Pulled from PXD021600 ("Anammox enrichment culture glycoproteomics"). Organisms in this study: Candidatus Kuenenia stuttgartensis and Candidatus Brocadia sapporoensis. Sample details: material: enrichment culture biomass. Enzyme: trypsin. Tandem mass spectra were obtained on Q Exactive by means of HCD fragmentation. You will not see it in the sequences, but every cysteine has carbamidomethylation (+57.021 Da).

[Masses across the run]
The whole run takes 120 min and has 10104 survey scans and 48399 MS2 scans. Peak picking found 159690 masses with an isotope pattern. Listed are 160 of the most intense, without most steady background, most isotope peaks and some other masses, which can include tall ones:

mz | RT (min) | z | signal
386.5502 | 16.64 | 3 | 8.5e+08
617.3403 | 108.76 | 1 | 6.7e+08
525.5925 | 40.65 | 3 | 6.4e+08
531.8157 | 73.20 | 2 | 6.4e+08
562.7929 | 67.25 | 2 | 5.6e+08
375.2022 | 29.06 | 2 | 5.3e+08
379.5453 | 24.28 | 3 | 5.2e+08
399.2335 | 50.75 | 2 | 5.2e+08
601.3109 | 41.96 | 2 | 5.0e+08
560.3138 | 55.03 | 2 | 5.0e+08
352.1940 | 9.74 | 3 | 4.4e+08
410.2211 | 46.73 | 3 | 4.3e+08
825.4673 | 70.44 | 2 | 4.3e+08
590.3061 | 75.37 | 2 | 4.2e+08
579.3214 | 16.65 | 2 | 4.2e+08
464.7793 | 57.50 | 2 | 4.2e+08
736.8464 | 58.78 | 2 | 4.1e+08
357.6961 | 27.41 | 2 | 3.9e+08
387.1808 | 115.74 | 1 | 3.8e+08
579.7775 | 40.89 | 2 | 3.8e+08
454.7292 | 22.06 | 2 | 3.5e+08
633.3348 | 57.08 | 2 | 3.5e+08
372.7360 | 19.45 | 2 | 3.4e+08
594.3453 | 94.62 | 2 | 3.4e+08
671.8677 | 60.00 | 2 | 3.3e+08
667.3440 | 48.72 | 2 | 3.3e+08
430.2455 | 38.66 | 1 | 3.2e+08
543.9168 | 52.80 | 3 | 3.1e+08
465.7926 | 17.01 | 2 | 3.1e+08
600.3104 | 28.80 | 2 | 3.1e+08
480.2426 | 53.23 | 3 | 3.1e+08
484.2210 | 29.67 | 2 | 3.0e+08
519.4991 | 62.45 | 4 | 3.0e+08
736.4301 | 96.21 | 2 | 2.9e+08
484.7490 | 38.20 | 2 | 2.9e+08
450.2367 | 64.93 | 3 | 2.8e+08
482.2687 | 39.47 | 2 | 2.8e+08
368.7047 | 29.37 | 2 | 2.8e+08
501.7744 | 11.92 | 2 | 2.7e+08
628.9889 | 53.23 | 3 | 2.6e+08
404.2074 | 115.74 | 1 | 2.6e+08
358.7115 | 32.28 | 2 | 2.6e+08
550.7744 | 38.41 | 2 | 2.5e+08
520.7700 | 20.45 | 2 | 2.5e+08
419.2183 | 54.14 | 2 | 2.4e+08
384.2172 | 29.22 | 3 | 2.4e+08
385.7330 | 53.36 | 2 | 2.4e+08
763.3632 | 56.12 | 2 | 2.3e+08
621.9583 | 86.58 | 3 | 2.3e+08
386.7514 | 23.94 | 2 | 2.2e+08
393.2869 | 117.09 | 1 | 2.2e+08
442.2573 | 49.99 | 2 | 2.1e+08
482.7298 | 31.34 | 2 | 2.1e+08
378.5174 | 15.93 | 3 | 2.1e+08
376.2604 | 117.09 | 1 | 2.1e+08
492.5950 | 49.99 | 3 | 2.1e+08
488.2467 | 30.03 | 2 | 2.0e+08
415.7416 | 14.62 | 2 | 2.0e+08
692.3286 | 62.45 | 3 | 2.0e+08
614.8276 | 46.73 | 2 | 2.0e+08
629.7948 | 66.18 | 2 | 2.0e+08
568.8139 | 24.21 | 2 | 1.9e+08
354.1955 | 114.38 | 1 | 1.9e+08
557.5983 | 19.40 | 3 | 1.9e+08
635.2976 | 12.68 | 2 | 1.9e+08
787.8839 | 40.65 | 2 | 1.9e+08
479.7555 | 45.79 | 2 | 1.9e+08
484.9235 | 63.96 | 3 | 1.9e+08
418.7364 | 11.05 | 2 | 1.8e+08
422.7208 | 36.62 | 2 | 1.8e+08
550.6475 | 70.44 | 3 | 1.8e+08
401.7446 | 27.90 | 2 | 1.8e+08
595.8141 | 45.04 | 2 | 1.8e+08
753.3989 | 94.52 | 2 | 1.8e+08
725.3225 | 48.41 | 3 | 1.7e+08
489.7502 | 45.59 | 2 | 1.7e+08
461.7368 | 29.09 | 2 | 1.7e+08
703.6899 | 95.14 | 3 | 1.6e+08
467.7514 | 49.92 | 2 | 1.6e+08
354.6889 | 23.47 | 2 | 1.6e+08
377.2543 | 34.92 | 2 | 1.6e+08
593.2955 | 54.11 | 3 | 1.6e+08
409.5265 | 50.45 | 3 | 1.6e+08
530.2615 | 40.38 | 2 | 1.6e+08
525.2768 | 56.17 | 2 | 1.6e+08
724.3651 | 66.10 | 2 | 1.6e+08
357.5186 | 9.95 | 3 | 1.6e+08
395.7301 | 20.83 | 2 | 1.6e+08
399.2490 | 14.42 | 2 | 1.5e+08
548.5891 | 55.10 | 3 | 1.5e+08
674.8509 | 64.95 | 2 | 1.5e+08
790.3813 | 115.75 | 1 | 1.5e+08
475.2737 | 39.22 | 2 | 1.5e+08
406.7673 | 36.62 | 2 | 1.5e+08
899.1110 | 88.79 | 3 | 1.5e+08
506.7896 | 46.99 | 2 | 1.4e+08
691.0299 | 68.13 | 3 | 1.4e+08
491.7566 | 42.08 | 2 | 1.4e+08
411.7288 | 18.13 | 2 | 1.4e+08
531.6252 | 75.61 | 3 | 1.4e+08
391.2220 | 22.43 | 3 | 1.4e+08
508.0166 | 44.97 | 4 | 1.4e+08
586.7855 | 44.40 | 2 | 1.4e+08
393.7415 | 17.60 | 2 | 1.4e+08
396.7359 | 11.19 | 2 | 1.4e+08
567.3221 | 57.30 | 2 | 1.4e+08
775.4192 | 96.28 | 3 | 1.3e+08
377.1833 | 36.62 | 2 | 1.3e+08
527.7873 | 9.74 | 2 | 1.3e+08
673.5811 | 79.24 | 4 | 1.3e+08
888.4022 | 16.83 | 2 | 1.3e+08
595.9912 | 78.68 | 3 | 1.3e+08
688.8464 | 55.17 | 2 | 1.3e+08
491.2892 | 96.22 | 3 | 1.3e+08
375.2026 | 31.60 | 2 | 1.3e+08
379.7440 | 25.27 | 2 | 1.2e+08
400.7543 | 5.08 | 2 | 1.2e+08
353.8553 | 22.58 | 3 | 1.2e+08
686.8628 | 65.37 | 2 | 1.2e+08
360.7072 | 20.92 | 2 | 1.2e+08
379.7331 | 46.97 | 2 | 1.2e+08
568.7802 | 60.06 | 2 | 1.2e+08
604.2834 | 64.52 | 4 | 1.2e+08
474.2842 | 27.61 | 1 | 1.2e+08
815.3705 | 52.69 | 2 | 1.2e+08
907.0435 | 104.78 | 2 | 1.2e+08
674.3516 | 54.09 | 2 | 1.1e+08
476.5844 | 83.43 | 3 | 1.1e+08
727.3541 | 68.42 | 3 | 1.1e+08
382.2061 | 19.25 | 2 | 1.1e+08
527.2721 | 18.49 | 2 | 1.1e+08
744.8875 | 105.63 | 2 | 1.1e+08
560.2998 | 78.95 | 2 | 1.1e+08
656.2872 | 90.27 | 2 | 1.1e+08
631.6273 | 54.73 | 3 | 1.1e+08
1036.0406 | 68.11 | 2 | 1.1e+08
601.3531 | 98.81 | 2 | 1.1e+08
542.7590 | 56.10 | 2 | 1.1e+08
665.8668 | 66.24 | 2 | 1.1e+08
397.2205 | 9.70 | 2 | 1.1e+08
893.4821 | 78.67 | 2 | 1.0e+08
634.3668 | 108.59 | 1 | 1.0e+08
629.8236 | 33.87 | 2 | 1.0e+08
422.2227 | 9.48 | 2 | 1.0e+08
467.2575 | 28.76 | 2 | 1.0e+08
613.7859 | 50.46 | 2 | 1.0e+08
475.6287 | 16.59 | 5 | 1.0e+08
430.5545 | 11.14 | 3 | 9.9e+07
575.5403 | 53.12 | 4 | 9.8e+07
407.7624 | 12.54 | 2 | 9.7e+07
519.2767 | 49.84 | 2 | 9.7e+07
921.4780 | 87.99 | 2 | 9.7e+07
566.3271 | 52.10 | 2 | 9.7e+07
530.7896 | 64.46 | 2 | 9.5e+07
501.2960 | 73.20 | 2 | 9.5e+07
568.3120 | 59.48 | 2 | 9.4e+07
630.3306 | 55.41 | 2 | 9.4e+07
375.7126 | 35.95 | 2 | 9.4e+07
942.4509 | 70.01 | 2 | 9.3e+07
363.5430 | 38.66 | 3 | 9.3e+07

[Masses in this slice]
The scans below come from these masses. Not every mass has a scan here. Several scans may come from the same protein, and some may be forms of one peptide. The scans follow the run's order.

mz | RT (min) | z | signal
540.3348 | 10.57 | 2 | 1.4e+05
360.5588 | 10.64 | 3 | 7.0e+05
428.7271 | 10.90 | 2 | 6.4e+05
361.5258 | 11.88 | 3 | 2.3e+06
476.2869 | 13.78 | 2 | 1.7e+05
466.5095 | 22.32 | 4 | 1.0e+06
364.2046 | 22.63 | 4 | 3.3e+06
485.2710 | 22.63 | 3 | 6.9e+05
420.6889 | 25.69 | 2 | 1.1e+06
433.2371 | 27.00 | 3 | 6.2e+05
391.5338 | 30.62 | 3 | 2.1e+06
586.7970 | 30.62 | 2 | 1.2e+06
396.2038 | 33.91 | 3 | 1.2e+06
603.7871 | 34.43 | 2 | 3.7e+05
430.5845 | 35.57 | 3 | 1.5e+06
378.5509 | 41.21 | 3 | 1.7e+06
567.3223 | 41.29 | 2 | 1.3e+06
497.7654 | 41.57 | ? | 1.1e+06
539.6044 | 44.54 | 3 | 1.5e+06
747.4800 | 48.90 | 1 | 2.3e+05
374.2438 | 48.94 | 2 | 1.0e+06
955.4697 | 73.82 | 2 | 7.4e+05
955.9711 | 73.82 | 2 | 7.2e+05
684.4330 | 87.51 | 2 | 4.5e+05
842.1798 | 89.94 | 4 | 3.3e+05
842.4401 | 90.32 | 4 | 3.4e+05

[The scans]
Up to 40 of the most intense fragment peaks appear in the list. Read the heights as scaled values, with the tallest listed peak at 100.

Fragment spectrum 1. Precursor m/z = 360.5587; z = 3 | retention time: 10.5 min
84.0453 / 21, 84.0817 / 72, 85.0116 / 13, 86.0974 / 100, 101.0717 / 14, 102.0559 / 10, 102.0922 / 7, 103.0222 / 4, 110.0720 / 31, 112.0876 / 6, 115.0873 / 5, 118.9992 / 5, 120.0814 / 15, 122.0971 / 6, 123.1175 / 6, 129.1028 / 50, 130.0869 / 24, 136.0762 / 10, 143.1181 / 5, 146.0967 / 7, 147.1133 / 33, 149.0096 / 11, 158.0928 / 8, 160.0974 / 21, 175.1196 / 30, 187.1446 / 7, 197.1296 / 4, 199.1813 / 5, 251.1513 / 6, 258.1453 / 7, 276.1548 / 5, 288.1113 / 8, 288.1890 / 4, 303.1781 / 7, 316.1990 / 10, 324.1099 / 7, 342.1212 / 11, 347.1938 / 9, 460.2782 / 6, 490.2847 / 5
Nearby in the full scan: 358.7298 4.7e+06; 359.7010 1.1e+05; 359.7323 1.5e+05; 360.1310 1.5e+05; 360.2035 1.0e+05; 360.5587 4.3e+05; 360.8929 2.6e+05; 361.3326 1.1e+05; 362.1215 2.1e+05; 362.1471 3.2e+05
What each peak is: 147.1133 y1; 276.1548 y2; 347.1938 y3; 460.2782 y4; 129.1028 y1-H2O; 130.0869 y1-NH3; 258.1453 y2-H2O; 490.2847 b4-NH3; 84.0453 imm E-H2O; 84.0817 imm K-NH3; 86.0974 imm L/I; 101.0717 imm Q; 102.0559 imm E; 110.0720 imm H
Candidates:
1. KLHQIIAEK | high, 99%

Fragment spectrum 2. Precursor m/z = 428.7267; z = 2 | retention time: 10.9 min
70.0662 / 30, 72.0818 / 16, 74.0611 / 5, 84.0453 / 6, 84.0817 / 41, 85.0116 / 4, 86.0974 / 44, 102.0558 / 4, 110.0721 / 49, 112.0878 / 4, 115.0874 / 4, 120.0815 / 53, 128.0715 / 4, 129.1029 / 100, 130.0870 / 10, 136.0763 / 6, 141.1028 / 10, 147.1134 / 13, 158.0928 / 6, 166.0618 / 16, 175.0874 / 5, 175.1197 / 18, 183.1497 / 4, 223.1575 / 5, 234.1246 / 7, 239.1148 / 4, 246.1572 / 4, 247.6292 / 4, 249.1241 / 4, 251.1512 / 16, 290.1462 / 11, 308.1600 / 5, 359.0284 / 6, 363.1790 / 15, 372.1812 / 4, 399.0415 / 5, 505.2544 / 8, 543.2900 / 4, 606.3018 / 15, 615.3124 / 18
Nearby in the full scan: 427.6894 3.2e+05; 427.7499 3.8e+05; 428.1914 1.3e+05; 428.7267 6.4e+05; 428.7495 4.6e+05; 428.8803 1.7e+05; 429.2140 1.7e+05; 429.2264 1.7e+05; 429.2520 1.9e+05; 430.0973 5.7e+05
What each peak is: 175.1197 y1; 505.2544 y4; 606.3018 y5; 372.1812 y6++; 251.1512 b2; 158.0928 y1-NH3; 363.1790 y6-H2O++; 223.1575 a2; 74.0611 imm T; 86.0974 imm L/I; 110.0721 imm H; 112.0878 imm R-NH3
Candidates:
1. IHTWGSR | fairly high, 95%

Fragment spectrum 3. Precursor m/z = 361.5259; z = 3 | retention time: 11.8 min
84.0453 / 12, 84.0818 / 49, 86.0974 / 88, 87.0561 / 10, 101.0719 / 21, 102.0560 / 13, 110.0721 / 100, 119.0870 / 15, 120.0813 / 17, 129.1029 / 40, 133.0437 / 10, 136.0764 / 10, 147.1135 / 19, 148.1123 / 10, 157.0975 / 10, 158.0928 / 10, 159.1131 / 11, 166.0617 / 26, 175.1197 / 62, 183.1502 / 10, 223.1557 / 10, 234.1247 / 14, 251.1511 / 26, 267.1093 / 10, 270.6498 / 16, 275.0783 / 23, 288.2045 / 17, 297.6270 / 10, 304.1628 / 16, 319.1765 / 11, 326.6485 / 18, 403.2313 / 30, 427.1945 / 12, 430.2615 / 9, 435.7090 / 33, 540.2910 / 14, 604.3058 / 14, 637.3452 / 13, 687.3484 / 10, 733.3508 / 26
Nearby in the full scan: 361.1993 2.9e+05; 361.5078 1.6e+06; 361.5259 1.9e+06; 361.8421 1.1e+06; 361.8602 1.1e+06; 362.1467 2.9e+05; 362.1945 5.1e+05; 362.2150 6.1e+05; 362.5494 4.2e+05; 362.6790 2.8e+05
What each peak is: none made
Candidates: unidentified

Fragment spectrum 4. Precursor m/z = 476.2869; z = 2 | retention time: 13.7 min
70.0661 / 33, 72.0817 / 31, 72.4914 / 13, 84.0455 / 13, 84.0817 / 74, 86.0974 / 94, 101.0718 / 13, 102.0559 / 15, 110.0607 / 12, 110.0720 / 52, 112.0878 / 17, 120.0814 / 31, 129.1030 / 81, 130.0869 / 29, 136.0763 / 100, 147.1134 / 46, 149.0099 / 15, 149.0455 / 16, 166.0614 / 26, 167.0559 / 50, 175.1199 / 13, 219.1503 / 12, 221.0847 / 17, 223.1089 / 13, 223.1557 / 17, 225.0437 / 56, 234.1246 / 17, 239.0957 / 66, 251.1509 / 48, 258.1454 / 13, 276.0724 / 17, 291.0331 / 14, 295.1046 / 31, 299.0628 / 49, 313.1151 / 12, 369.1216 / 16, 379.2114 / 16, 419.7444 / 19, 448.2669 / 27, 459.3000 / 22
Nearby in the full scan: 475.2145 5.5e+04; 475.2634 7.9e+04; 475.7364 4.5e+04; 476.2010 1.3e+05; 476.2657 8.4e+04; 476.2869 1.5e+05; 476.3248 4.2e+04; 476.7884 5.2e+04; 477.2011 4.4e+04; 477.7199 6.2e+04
What each peak is: 147.1134 y1; 419.7444 y7++; 251.1509 b2; 379.2114 b3; 129.1030 y1-H2O; 130.0869 y1-NH3; 258.1454 y2-H2O; 223.1557 a2; 84.0455 imm E-H2O; 84.0817 imm K-NH3; 86.0974 imm L/I; 101.0718 imm Q; 102.0559 imm E; 110.0720 imm H
Candidates:
1. LHQIIAEK | high, 98%

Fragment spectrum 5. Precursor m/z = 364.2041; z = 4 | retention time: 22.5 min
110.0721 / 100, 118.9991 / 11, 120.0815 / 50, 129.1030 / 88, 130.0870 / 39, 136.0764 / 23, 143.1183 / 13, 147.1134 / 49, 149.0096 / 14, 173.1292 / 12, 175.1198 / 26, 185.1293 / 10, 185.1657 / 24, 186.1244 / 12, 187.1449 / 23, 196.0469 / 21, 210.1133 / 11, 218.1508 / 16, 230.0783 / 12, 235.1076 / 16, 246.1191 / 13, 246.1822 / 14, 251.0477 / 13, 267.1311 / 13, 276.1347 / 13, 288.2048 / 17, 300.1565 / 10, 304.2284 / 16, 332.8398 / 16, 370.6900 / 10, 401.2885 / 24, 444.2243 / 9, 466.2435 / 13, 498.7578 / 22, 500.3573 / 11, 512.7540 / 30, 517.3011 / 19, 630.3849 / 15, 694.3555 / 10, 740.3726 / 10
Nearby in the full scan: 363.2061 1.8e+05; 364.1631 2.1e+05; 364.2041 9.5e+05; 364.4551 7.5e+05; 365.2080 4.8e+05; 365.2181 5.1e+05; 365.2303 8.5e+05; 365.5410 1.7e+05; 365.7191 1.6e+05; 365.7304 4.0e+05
What each peak is: 147.1134 y1; 246.1822 y2; 740.3726 b6; 370.6900 b6++; 444.2243 b7++; 512.7540 b8++; 129.1030 y1-H2O; 130.0870 y1-NH3; 110.0721 imm H; 120.0815 imm F
Candidates:
1. RKPNEDFHLAVK | fairly high, 90%

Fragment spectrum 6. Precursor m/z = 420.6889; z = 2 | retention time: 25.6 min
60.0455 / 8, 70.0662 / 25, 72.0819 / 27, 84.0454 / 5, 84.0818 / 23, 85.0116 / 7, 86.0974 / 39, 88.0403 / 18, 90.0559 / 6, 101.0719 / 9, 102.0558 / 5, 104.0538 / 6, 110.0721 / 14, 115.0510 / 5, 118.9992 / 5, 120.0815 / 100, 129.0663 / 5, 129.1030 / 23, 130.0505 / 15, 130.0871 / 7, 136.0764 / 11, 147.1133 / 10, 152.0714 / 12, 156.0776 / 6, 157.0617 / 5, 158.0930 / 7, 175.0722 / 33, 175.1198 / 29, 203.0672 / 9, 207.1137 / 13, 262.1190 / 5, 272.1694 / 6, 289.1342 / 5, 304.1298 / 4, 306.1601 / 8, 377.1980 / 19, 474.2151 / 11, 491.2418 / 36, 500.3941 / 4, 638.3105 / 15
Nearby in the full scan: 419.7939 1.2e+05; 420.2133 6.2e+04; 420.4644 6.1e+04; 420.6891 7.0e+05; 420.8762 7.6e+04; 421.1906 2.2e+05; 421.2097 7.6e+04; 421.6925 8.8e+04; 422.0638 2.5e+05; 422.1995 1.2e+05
What each peak is: 175.1198 y1; 306.1601 y2; 377.1980 y3; 491.2418 y4; 638.3105 y5; 203.0672 b2; 158.0930 y1-NH3; 289.1342 y2-NH3; 474.2151 y4-NH3; 88.0403 a1; 175.0722 a2; 262.1190 internal-FN; 60.0455 imm S; 104.0538 imm M; 120.0815 imm F
Candidates:
1. DSFNAMR | high, 99%

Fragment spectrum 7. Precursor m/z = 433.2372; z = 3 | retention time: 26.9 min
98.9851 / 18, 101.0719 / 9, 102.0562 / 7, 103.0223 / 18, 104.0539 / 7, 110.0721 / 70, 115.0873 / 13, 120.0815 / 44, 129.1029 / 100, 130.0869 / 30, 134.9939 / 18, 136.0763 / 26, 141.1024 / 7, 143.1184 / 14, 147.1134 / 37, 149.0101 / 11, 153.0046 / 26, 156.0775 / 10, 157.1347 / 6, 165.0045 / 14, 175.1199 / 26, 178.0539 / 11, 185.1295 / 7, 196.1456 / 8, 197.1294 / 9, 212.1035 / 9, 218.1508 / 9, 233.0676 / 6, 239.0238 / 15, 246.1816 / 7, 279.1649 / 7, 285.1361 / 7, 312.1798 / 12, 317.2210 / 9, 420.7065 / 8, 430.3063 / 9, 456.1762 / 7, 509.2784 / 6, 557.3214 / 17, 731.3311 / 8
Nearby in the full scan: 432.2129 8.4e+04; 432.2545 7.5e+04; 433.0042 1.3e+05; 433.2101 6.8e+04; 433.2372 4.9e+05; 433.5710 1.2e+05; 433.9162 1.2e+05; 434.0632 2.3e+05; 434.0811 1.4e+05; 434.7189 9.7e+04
What each peak is: 147.1134 y1; 246.1816 y2; 317.2210 y3; 430.3063 y4; 731.3311 b6; 129.1029 y1-H2O; 130.0869 y1-NH3; 456.1762 internal-PNED; 102.0562 imm E; 110.0721 imm H; 120.0815 imm F
Candidates:
1. KPNEDFHLAVK | high, 99%

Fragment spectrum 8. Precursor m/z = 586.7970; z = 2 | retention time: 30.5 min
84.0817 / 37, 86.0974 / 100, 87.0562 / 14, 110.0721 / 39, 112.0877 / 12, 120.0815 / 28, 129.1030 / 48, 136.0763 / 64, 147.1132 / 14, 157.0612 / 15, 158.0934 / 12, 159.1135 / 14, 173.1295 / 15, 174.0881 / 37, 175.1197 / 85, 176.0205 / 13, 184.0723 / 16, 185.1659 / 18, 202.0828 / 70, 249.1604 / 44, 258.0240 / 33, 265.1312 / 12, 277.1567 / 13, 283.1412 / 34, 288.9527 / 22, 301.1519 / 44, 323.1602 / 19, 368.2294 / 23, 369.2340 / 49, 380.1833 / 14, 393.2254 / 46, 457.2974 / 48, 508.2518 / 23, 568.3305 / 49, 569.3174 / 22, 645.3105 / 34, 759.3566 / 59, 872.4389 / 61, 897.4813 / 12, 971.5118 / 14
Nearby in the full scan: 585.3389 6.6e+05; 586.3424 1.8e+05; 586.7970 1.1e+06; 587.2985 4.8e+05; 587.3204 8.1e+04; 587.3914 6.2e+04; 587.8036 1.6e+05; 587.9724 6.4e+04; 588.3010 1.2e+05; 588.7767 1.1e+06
What each peak is: 175.1197 y1; 393.2254 y3; 508.2518 y4; 645.3105 y5; 323.1602 y5++; 759.3566 y6; 380.1833 y6++; 872.4389 y7; 971.5118 y8; 202.0828 b2; 301.1519 b3; 158.0934 y1-NH3; 184.0723 b2-H2O; 283.1412 b3-H2O; 87.0562 a1; 174.0881 a2; 86.0974 imm L/I; 110.0721 imm H; 112.0877 imm R-NH3; 120.0815 imm F
Candidates:
1. NSVLNHDFAR | high, 99%

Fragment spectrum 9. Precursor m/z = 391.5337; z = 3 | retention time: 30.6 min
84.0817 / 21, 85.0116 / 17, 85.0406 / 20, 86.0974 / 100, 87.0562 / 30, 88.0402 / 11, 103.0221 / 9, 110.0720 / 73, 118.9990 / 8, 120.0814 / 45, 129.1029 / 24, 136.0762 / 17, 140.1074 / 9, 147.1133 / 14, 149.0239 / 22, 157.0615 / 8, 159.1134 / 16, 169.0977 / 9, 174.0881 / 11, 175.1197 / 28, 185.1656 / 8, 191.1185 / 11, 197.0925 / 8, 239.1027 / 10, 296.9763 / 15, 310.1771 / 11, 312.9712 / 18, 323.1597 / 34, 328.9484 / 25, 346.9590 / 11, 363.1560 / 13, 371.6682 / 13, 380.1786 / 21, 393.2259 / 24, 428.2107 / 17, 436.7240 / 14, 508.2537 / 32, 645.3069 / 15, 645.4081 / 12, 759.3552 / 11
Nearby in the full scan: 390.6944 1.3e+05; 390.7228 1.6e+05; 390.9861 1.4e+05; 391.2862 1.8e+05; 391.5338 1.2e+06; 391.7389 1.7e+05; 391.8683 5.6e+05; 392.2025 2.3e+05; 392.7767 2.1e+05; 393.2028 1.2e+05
The same neutral mass as scan 8, at another charge and at about the same time. Shared peaks include scan 8's y1, y3, y4, y5, y5++, y6 and y6++.
What each peak is: 175.1197 y1; 393.2259 y3; 508.2537 y4; 645.3069 y5; 323.1597 y5++; 759.3552 y6; 380.1786 y6++; 436.7240 y7++; 371.6682 y6-NH3++; 428.2107 y7-NH3++; 87.0562 a1; 174.0881 a2; 86.0974 imm L/I; 88.0402 imm D; 110.0720 imm H; 120.0814 imm F
Candidates:
1. NSVLNHDFAR | high, 99%

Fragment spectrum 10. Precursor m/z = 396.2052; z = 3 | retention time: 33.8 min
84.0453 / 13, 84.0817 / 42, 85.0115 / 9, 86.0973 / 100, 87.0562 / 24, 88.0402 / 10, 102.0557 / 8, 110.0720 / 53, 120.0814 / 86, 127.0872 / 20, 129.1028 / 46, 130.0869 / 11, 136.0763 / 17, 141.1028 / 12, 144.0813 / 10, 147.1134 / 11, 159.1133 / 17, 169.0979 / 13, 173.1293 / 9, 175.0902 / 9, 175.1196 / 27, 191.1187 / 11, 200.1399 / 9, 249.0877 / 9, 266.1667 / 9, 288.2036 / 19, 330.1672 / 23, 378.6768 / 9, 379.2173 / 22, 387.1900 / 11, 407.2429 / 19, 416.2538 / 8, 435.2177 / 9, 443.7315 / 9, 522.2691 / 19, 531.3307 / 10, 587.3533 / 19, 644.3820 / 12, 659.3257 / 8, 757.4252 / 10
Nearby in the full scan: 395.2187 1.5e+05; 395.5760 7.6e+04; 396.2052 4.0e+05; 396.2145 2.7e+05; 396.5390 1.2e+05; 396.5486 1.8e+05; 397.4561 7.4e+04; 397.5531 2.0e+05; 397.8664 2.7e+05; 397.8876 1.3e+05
What each peak is: 175.1196 y1; 522.2691 y4; 659.3257 y5; 330.1672 y5++; 387.1900 y6++; 443.7315 y7++; 378.6768 y6-NH3++; 435.2177 y7-NH3++; 87.0562 a1; 86.0973 imm L/I; 110.0720 imm H; 120.0814 imm F
Candidates:
1. NSVLNHD[+14.0157]FAR | low, 40%
2. NSVLNHDFAR[+14.0157] | very low, 15%
These differ only in where the modification sits.

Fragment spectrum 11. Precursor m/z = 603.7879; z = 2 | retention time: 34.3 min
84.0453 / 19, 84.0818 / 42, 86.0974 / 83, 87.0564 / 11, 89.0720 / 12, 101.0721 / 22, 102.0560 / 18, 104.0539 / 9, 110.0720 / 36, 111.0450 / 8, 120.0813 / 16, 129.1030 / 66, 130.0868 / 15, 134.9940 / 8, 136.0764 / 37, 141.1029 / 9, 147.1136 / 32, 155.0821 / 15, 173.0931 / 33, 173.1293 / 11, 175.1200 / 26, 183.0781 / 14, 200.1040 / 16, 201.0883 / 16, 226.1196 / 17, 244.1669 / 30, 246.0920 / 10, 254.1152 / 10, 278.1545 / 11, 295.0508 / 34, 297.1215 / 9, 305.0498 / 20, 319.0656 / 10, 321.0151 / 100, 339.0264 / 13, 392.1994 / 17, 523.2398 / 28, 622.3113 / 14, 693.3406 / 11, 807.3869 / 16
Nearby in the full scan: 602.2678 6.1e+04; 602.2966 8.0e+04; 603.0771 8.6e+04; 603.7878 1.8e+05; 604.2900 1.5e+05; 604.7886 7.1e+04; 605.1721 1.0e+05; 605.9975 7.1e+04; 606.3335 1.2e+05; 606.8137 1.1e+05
What each peak is: 147.1136 y1; 278.1545 y2; 392.1994 y3; 523.2398 y4; 622.3113 y5; 693.3406 y6; 807.3869 y7; 201.0883 b2; 129.1030 y1-H2O; 130.0868 y1-NH3; 183.0781 b2-H2O; 254.1152 b3-H2O; 102.0560 a1; 173.0931 a2; 84.0453 imm E-H2O; 84.0818 imm K-NH3; 87.0564 imm N; 101.0721 imm Q; 104.0539 imm M
Candidates:
1. EAAQNAVMNMK | high, 99%

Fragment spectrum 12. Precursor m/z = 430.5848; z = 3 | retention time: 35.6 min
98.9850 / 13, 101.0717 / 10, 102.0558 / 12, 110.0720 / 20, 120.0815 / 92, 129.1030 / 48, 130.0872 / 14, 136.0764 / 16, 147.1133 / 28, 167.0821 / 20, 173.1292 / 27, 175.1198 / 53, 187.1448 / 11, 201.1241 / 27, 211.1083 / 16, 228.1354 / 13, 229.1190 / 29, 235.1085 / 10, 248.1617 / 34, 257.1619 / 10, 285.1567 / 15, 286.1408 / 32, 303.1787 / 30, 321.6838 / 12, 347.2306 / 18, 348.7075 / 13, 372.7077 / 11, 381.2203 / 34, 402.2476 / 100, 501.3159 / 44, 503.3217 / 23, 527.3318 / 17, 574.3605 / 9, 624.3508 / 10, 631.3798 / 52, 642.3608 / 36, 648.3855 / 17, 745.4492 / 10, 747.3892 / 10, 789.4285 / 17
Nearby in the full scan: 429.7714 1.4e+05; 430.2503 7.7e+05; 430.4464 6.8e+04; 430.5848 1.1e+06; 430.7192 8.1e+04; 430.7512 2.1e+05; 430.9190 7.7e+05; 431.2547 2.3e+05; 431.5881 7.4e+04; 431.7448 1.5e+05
What each peak is: 175.1198 y1; 303.1787 y2; 402.2476 y3; 501.3159 y4; 648.3855 y5; 527.3318 b4; 642.3608 b5; 321.6838 b5++; 789.4285 b6; 624.3508 b5-H2O; 228.1354 internal-VQ; 101.0717 imm Q; 102.0558 imm E; 120.0815 imm F
Candidates:
1. RKLEDFVVQR | high, 99%

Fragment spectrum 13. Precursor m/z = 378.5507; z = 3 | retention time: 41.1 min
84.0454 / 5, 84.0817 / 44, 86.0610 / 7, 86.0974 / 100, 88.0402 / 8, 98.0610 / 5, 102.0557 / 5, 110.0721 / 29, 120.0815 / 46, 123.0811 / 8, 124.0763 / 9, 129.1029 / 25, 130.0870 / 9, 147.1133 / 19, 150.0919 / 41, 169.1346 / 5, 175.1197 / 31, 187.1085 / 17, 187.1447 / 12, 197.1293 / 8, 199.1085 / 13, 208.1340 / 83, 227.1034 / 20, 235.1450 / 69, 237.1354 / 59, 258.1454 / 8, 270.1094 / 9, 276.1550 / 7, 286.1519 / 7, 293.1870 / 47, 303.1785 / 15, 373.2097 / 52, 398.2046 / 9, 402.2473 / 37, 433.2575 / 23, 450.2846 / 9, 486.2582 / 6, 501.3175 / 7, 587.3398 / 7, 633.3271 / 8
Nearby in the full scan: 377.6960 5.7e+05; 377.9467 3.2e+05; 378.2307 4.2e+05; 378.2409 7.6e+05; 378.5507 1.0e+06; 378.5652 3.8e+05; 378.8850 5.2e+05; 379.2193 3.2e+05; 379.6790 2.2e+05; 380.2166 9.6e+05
Against scan 12, this peptide measures about 156.10 Da lighter. Recurring here: scan 12's y1, y2, y3 and y4. Shifted by that mass: that scan's b5 to 486.2582 (b4 here), b6 to 633.3271 (b5 here).
What each peak is: 175.1197 y1; 303.1785 y2; 402.2473 y3; 501.3175 y4; 486.2582 b4; 633.3271 b5; 286.1519 y2-NH3; 84.0454 imm E-H2O; 84.0817 imm K-NH3; 86.0974 imm L/I; 88.0402 imm D; 102.0557 imm E; 120.0815 imm F
Candidates:
1. KLEDFVVQR | high, 99%

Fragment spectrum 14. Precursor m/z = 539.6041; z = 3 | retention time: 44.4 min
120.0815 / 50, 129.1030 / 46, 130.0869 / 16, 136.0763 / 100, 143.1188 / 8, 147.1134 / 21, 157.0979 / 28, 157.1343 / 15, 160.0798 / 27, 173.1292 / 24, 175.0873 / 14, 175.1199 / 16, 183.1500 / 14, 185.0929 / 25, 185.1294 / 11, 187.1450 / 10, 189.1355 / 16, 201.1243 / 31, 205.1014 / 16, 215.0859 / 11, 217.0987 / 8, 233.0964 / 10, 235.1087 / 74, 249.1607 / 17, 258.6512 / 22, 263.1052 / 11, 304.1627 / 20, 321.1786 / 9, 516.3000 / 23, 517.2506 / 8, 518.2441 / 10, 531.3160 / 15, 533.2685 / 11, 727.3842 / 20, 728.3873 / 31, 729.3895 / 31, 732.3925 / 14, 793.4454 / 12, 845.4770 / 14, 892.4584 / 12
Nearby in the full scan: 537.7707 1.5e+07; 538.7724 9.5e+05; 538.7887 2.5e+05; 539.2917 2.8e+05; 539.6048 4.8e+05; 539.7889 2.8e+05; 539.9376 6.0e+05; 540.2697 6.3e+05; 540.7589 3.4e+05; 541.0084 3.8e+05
What each peak is: 147.1134 y1; 263.1052 b2; 129.1030 y1-H2O; 130.0869 y1-NH3; 235.1087 a2; 120.0815 imm F
Candidates:
1. DFDLTEANKADIHK | low, 60%

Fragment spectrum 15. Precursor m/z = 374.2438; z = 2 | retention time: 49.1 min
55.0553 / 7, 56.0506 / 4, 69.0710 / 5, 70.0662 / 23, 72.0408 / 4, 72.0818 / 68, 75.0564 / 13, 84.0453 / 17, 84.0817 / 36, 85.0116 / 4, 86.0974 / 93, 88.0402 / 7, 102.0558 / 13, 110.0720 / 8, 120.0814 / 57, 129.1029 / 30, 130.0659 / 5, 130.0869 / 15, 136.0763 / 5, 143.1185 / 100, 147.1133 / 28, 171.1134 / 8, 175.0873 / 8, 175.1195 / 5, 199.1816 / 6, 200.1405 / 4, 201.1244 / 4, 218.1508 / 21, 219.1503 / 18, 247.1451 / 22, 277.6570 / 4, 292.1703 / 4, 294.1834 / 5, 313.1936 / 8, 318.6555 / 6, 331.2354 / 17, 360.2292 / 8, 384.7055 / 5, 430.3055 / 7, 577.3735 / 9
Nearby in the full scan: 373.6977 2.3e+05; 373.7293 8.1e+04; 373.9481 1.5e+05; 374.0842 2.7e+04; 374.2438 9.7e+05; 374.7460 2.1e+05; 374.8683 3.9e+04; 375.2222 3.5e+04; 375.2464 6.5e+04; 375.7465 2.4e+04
What each peak is: 147.1133 y1; 218.1508 y2; 331.2354 y3; 430.3055 y4; 577.3735 y5; 171.1134 b2; 129.1029 y1-H2O; 130.0869 y1-NH3; 200.1405 y2-H2O; 201.1244 y2-NH3; 143.1185 a2; 219.1503 internal-FV-CO; 247.1451 internal-FV; 360.2292 internal-IFV; 72.0818 imm V; 84.0817 imm K-NH3; 86.0974 imm L/I; 120.0814 imm F
Candidates:
1. GIFVLAK | fairly high, 95%

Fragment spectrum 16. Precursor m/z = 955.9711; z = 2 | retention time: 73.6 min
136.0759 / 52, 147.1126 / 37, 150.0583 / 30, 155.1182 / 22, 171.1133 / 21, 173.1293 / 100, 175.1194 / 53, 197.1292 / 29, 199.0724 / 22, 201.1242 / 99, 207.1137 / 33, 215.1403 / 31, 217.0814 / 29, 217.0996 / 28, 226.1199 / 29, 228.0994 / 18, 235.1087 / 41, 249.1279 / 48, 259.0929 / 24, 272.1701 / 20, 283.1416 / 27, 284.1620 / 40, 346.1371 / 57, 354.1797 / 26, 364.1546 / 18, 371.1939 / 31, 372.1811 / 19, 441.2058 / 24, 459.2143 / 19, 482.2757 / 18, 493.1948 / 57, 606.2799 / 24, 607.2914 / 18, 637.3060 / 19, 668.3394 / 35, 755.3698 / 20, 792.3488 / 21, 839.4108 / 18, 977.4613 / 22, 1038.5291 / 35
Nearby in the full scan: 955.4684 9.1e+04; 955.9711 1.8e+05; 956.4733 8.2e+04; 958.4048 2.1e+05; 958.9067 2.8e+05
What each peak is: 150.0583 y1; 249.1279 y2; 235.1087 b2; 364.1546 b3; 493.1948 b4; 606.2799 b5; 792.3488 b7; 977.4613 b9; 637.3060 b12++; 217.0996 b2-H2O; 346.1371 b3-H2O; 207.1137 a2; 283.1416 internal-GPQ; 354.1797 internal-GPQA; 372.1811 internal-EEL; 459.2143 internal-SEEL
Candidates:
1. FSEELGEKGPQASSLTVM as its M+1 isotope | high, 99%

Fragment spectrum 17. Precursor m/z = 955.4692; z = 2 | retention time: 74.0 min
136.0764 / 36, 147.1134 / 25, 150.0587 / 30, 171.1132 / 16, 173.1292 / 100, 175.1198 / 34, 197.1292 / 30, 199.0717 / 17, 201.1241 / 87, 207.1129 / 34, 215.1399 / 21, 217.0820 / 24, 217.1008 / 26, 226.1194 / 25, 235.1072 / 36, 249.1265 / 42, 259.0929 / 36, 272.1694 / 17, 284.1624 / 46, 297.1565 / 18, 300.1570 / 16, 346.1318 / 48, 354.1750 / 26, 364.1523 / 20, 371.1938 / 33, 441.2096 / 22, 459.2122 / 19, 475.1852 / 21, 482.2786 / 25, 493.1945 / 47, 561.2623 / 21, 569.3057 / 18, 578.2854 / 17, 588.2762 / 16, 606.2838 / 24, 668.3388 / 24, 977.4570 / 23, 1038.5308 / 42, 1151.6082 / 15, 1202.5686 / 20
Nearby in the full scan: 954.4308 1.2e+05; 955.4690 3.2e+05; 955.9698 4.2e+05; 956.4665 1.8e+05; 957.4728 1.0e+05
What each peak is: 150.0587 y1; 249.1265 y2; 235.1072 b2; 364.1523 b3; 493.1945 b4; 606.2838 b5; 977.4570 b9; 1202.5686 b11; 217.1008 b2-H2O; 475.1852 b4-H2O; 207.1129 a2; 578.2854 a5; 297.1565 internal-PQA; 300.1570 internal-ELG; 354.1750 internal-GPQA; 459.2122 internal-SEEL
Candidates:
1. FSEELGEKGPQASSLTVM | fairly high, 90%

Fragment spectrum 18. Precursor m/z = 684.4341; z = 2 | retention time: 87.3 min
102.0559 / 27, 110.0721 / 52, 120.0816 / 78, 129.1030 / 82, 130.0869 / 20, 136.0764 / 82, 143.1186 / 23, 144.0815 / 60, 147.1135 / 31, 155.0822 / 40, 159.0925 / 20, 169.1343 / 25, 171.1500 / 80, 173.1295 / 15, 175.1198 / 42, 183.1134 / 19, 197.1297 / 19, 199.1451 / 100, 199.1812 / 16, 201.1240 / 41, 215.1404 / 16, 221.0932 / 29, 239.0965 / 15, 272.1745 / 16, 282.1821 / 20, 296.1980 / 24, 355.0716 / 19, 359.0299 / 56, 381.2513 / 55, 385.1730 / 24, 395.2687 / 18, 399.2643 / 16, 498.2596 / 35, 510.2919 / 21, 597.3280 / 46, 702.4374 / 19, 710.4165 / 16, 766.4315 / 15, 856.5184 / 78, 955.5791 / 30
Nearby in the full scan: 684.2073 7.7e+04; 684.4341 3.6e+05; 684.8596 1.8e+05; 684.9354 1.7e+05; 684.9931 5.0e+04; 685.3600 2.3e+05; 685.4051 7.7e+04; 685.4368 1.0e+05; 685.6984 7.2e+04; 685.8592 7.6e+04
What each peak is: 147.1135 y1; 702.4374 y6; 856.5184 y8; 199.1451 b2; 399.2643 b4; 129.1030 y1-H2O; 130.0869 y1-NH3; 381.2513 b4-H2O; 171.1500 a2; 385.1730 internal-PGTE; 498.2596 internal-PGTEL; 597.3280 internal-PGTELV; 102.0559 imm E
Candidates:
1. VVVTIPGTELVIK | fairly high, 90%

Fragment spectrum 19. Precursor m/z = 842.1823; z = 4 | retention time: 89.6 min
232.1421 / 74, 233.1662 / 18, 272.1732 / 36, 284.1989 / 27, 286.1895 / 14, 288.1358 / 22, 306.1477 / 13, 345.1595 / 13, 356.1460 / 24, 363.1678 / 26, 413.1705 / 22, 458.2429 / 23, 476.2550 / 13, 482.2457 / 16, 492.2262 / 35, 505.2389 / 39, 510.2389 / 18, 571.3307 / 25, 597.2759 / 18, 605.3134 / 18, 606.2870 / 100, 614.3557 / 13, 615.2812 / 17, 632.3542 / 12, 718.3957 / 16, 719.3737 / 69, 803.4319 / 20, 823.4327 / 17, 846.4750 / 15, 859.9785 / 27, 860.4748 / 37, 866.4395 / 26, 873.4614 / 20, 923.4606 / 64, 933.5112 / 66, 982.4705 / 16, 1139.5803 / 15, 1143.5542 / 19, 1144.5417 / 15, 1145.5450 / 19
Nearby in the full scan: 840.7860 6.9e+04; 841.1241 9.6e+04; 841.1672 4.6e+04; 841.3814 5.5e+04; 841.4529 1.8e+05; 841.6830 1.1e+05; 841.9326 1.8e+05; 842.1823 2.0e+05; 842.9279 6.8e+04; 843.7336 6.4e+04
What each peak is: 232.1421 y2; 505.2389 y5; 606.2870 y6; 719.3737 y7; 866.4395 y8; 923.4606 y9; 1143.5542 y11; 873.4614 b7; 803.4319 b14++; 859.9785 b15++; 933.5112 b16++; 1139.5803 b20++; 356.1460 internal-PEE; 413.1705 internal-PEEG; 860.4748 b15++ isotope
Candidates:
1. VKHHEEIPIAHISNLFPEEGYGFITSADGR as its M+2 isotope | fairly high, 90%

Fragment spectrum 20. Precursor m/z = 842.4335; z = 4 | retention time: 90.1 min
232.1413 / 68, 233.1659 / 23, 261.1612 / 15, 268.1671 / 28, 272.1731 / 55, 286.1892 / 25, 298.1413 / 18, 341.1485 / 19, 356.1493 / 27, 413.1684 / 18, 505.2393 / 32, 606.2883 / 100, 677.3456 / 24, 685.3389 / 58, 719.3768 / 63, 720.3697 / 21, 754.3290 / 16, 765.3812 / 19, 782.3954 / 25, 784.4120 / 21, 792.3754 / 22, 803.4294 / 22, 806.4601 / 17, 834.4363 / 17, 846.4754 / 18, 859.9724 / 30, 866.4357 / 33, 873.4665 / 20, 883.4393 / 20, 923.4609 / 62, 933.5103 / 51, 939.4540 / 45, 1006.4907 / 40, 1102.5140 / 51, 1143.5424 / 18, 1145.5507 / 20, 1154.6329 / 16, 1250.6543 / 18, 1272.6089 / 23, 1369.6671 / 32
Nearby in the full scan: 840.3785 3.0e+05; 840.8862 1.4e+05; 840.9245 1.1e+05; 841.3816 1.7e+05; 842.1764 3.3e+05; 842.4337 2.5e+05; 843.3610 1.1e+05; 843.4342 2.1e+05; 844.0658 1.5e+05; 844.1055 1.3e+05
What each peak is: 232.1413 y2; 505.2393 y5; 606.2883 y6; 719.3768 y7; 866.4357 y8; 923.4609 y9; 1143.5424 y11; 1272.6089 y12; 873.4665 b7; 1154.6329 b10; 803.4294 b14++; 859.9724 b15++; 933.5103 b16++; 233.1659 internal-LF-CO; 261.1612 internal-LF; 356.1493 internal-PEE; 413.1684 internal-PEEG
Candidates:
1. VKHHEEIPIAHISNLFPEEGYGFITSADGR as its M+3 isotope | fairly high, 90%

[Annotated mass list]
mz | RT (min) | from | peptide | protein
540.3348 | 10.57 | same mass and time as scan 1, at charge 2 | KLHQIIAEK | pyrF
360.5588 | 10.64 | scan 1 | KLHQIIAEK | pyrF
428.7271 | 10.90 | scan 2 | IHTWGSR | pyrF
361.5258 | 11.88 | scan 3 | unknown | -
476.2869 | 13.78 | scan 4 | LHQIIAEK | pyrF
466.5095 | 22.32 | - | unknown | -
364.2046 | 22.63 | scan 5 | RKPNEDFHLAVK | CSD domain-containing protein (Q1PZB4)
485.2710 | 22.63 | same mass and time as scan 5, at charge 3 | RKPNEDFHLAVK | CSD domain-containing protein (Q1PZB4)
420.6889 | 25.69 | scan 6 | DSFNAMR | CSD domain-containing protein (Q1PZB4)
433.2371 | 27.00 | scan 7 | KPNEDFHLAVK | CSD domain-containing protein (Q1PZB4)
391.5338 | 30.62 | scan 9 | NSVLNHDFAR | CSD domain-containing protein (Q1PZB4)
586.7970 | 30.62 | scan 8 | NSVLNHDFAR | CSD domain-containing protein (Q1PZB4)
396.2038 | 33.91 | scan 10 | NSVLNHD[+14.0157]FAR (only a guess) | CSD domain-containing protein (Q1PZB4), if the peptide is right
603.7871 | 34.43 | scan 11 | EAAQNAVMNMK | pyrF
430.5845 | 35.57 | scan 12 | RKLEDFVVQR | CSD domain-containing protein (Q1PZB4)
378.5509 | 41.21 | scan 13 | KLEDFVVQR | CSD domain-containing protein (Q1PZB4)
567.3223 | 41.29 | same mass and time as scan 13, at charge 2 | KLEDFVVQR | CSD domain-containing protein (Q1PZB4)
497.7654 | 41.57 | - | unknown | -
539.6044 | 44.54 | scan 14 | DFDLTEANKADIHK (uncertain) | CSD domain-containing protein (Q1PZB4), if the peptide is right
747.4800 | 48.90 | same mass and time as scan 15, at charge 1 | GIFVLAK | pyrF
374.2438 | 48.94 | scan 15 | GIFVLAK | pyrF
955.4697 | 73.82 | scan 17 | FSEELGEKGPQASSLTVM | CSD domain-containing protein (Q1PZB4)
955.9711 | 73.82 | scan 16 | FSEELGEKGPQASSLTVM as its M+1 isotope | CSD domain-containing protein (Q1PZB4)
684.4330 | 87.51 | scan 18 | VVVTIPGTELVIK | CSD domain-containing protein (Q1PZB4)
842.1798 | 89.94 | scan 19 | VKHHEEIPIAHISNLFPEEGYGFITSADGR as its M+2 isotope | CSD domain-containing protein (Q1PZB4)
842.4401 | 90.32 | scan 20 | VKHHEEIPIAHISNLFPEEGYGFITSADGR as its M+3 isotope | CSD domain-containing protein (Q1PZB4)

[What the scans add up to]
- Scans 1, 2, 4, 11 and 15: 5 peptides of Orotidine 5'-phosphate decarboxylase (pyrF, Q1Q1G1, Kuenenia stuttgartiensis). These scans cover residues 173-179, 197-212 and 300-310 of its 322 residues.
- Scans 5, 6, 7, 8, 9, 12, 13, 16, 17, 18, 19 and 20: 9 peptides of CSD domain-containing protein (KsCSTR_08300, Q1PZB4, Kuenenia stuttgartiensis). These scans cover residues 60-101, 105-134, 141-150 and 159-176 of its 176 residues. Scans 10 and 14 may belong here too.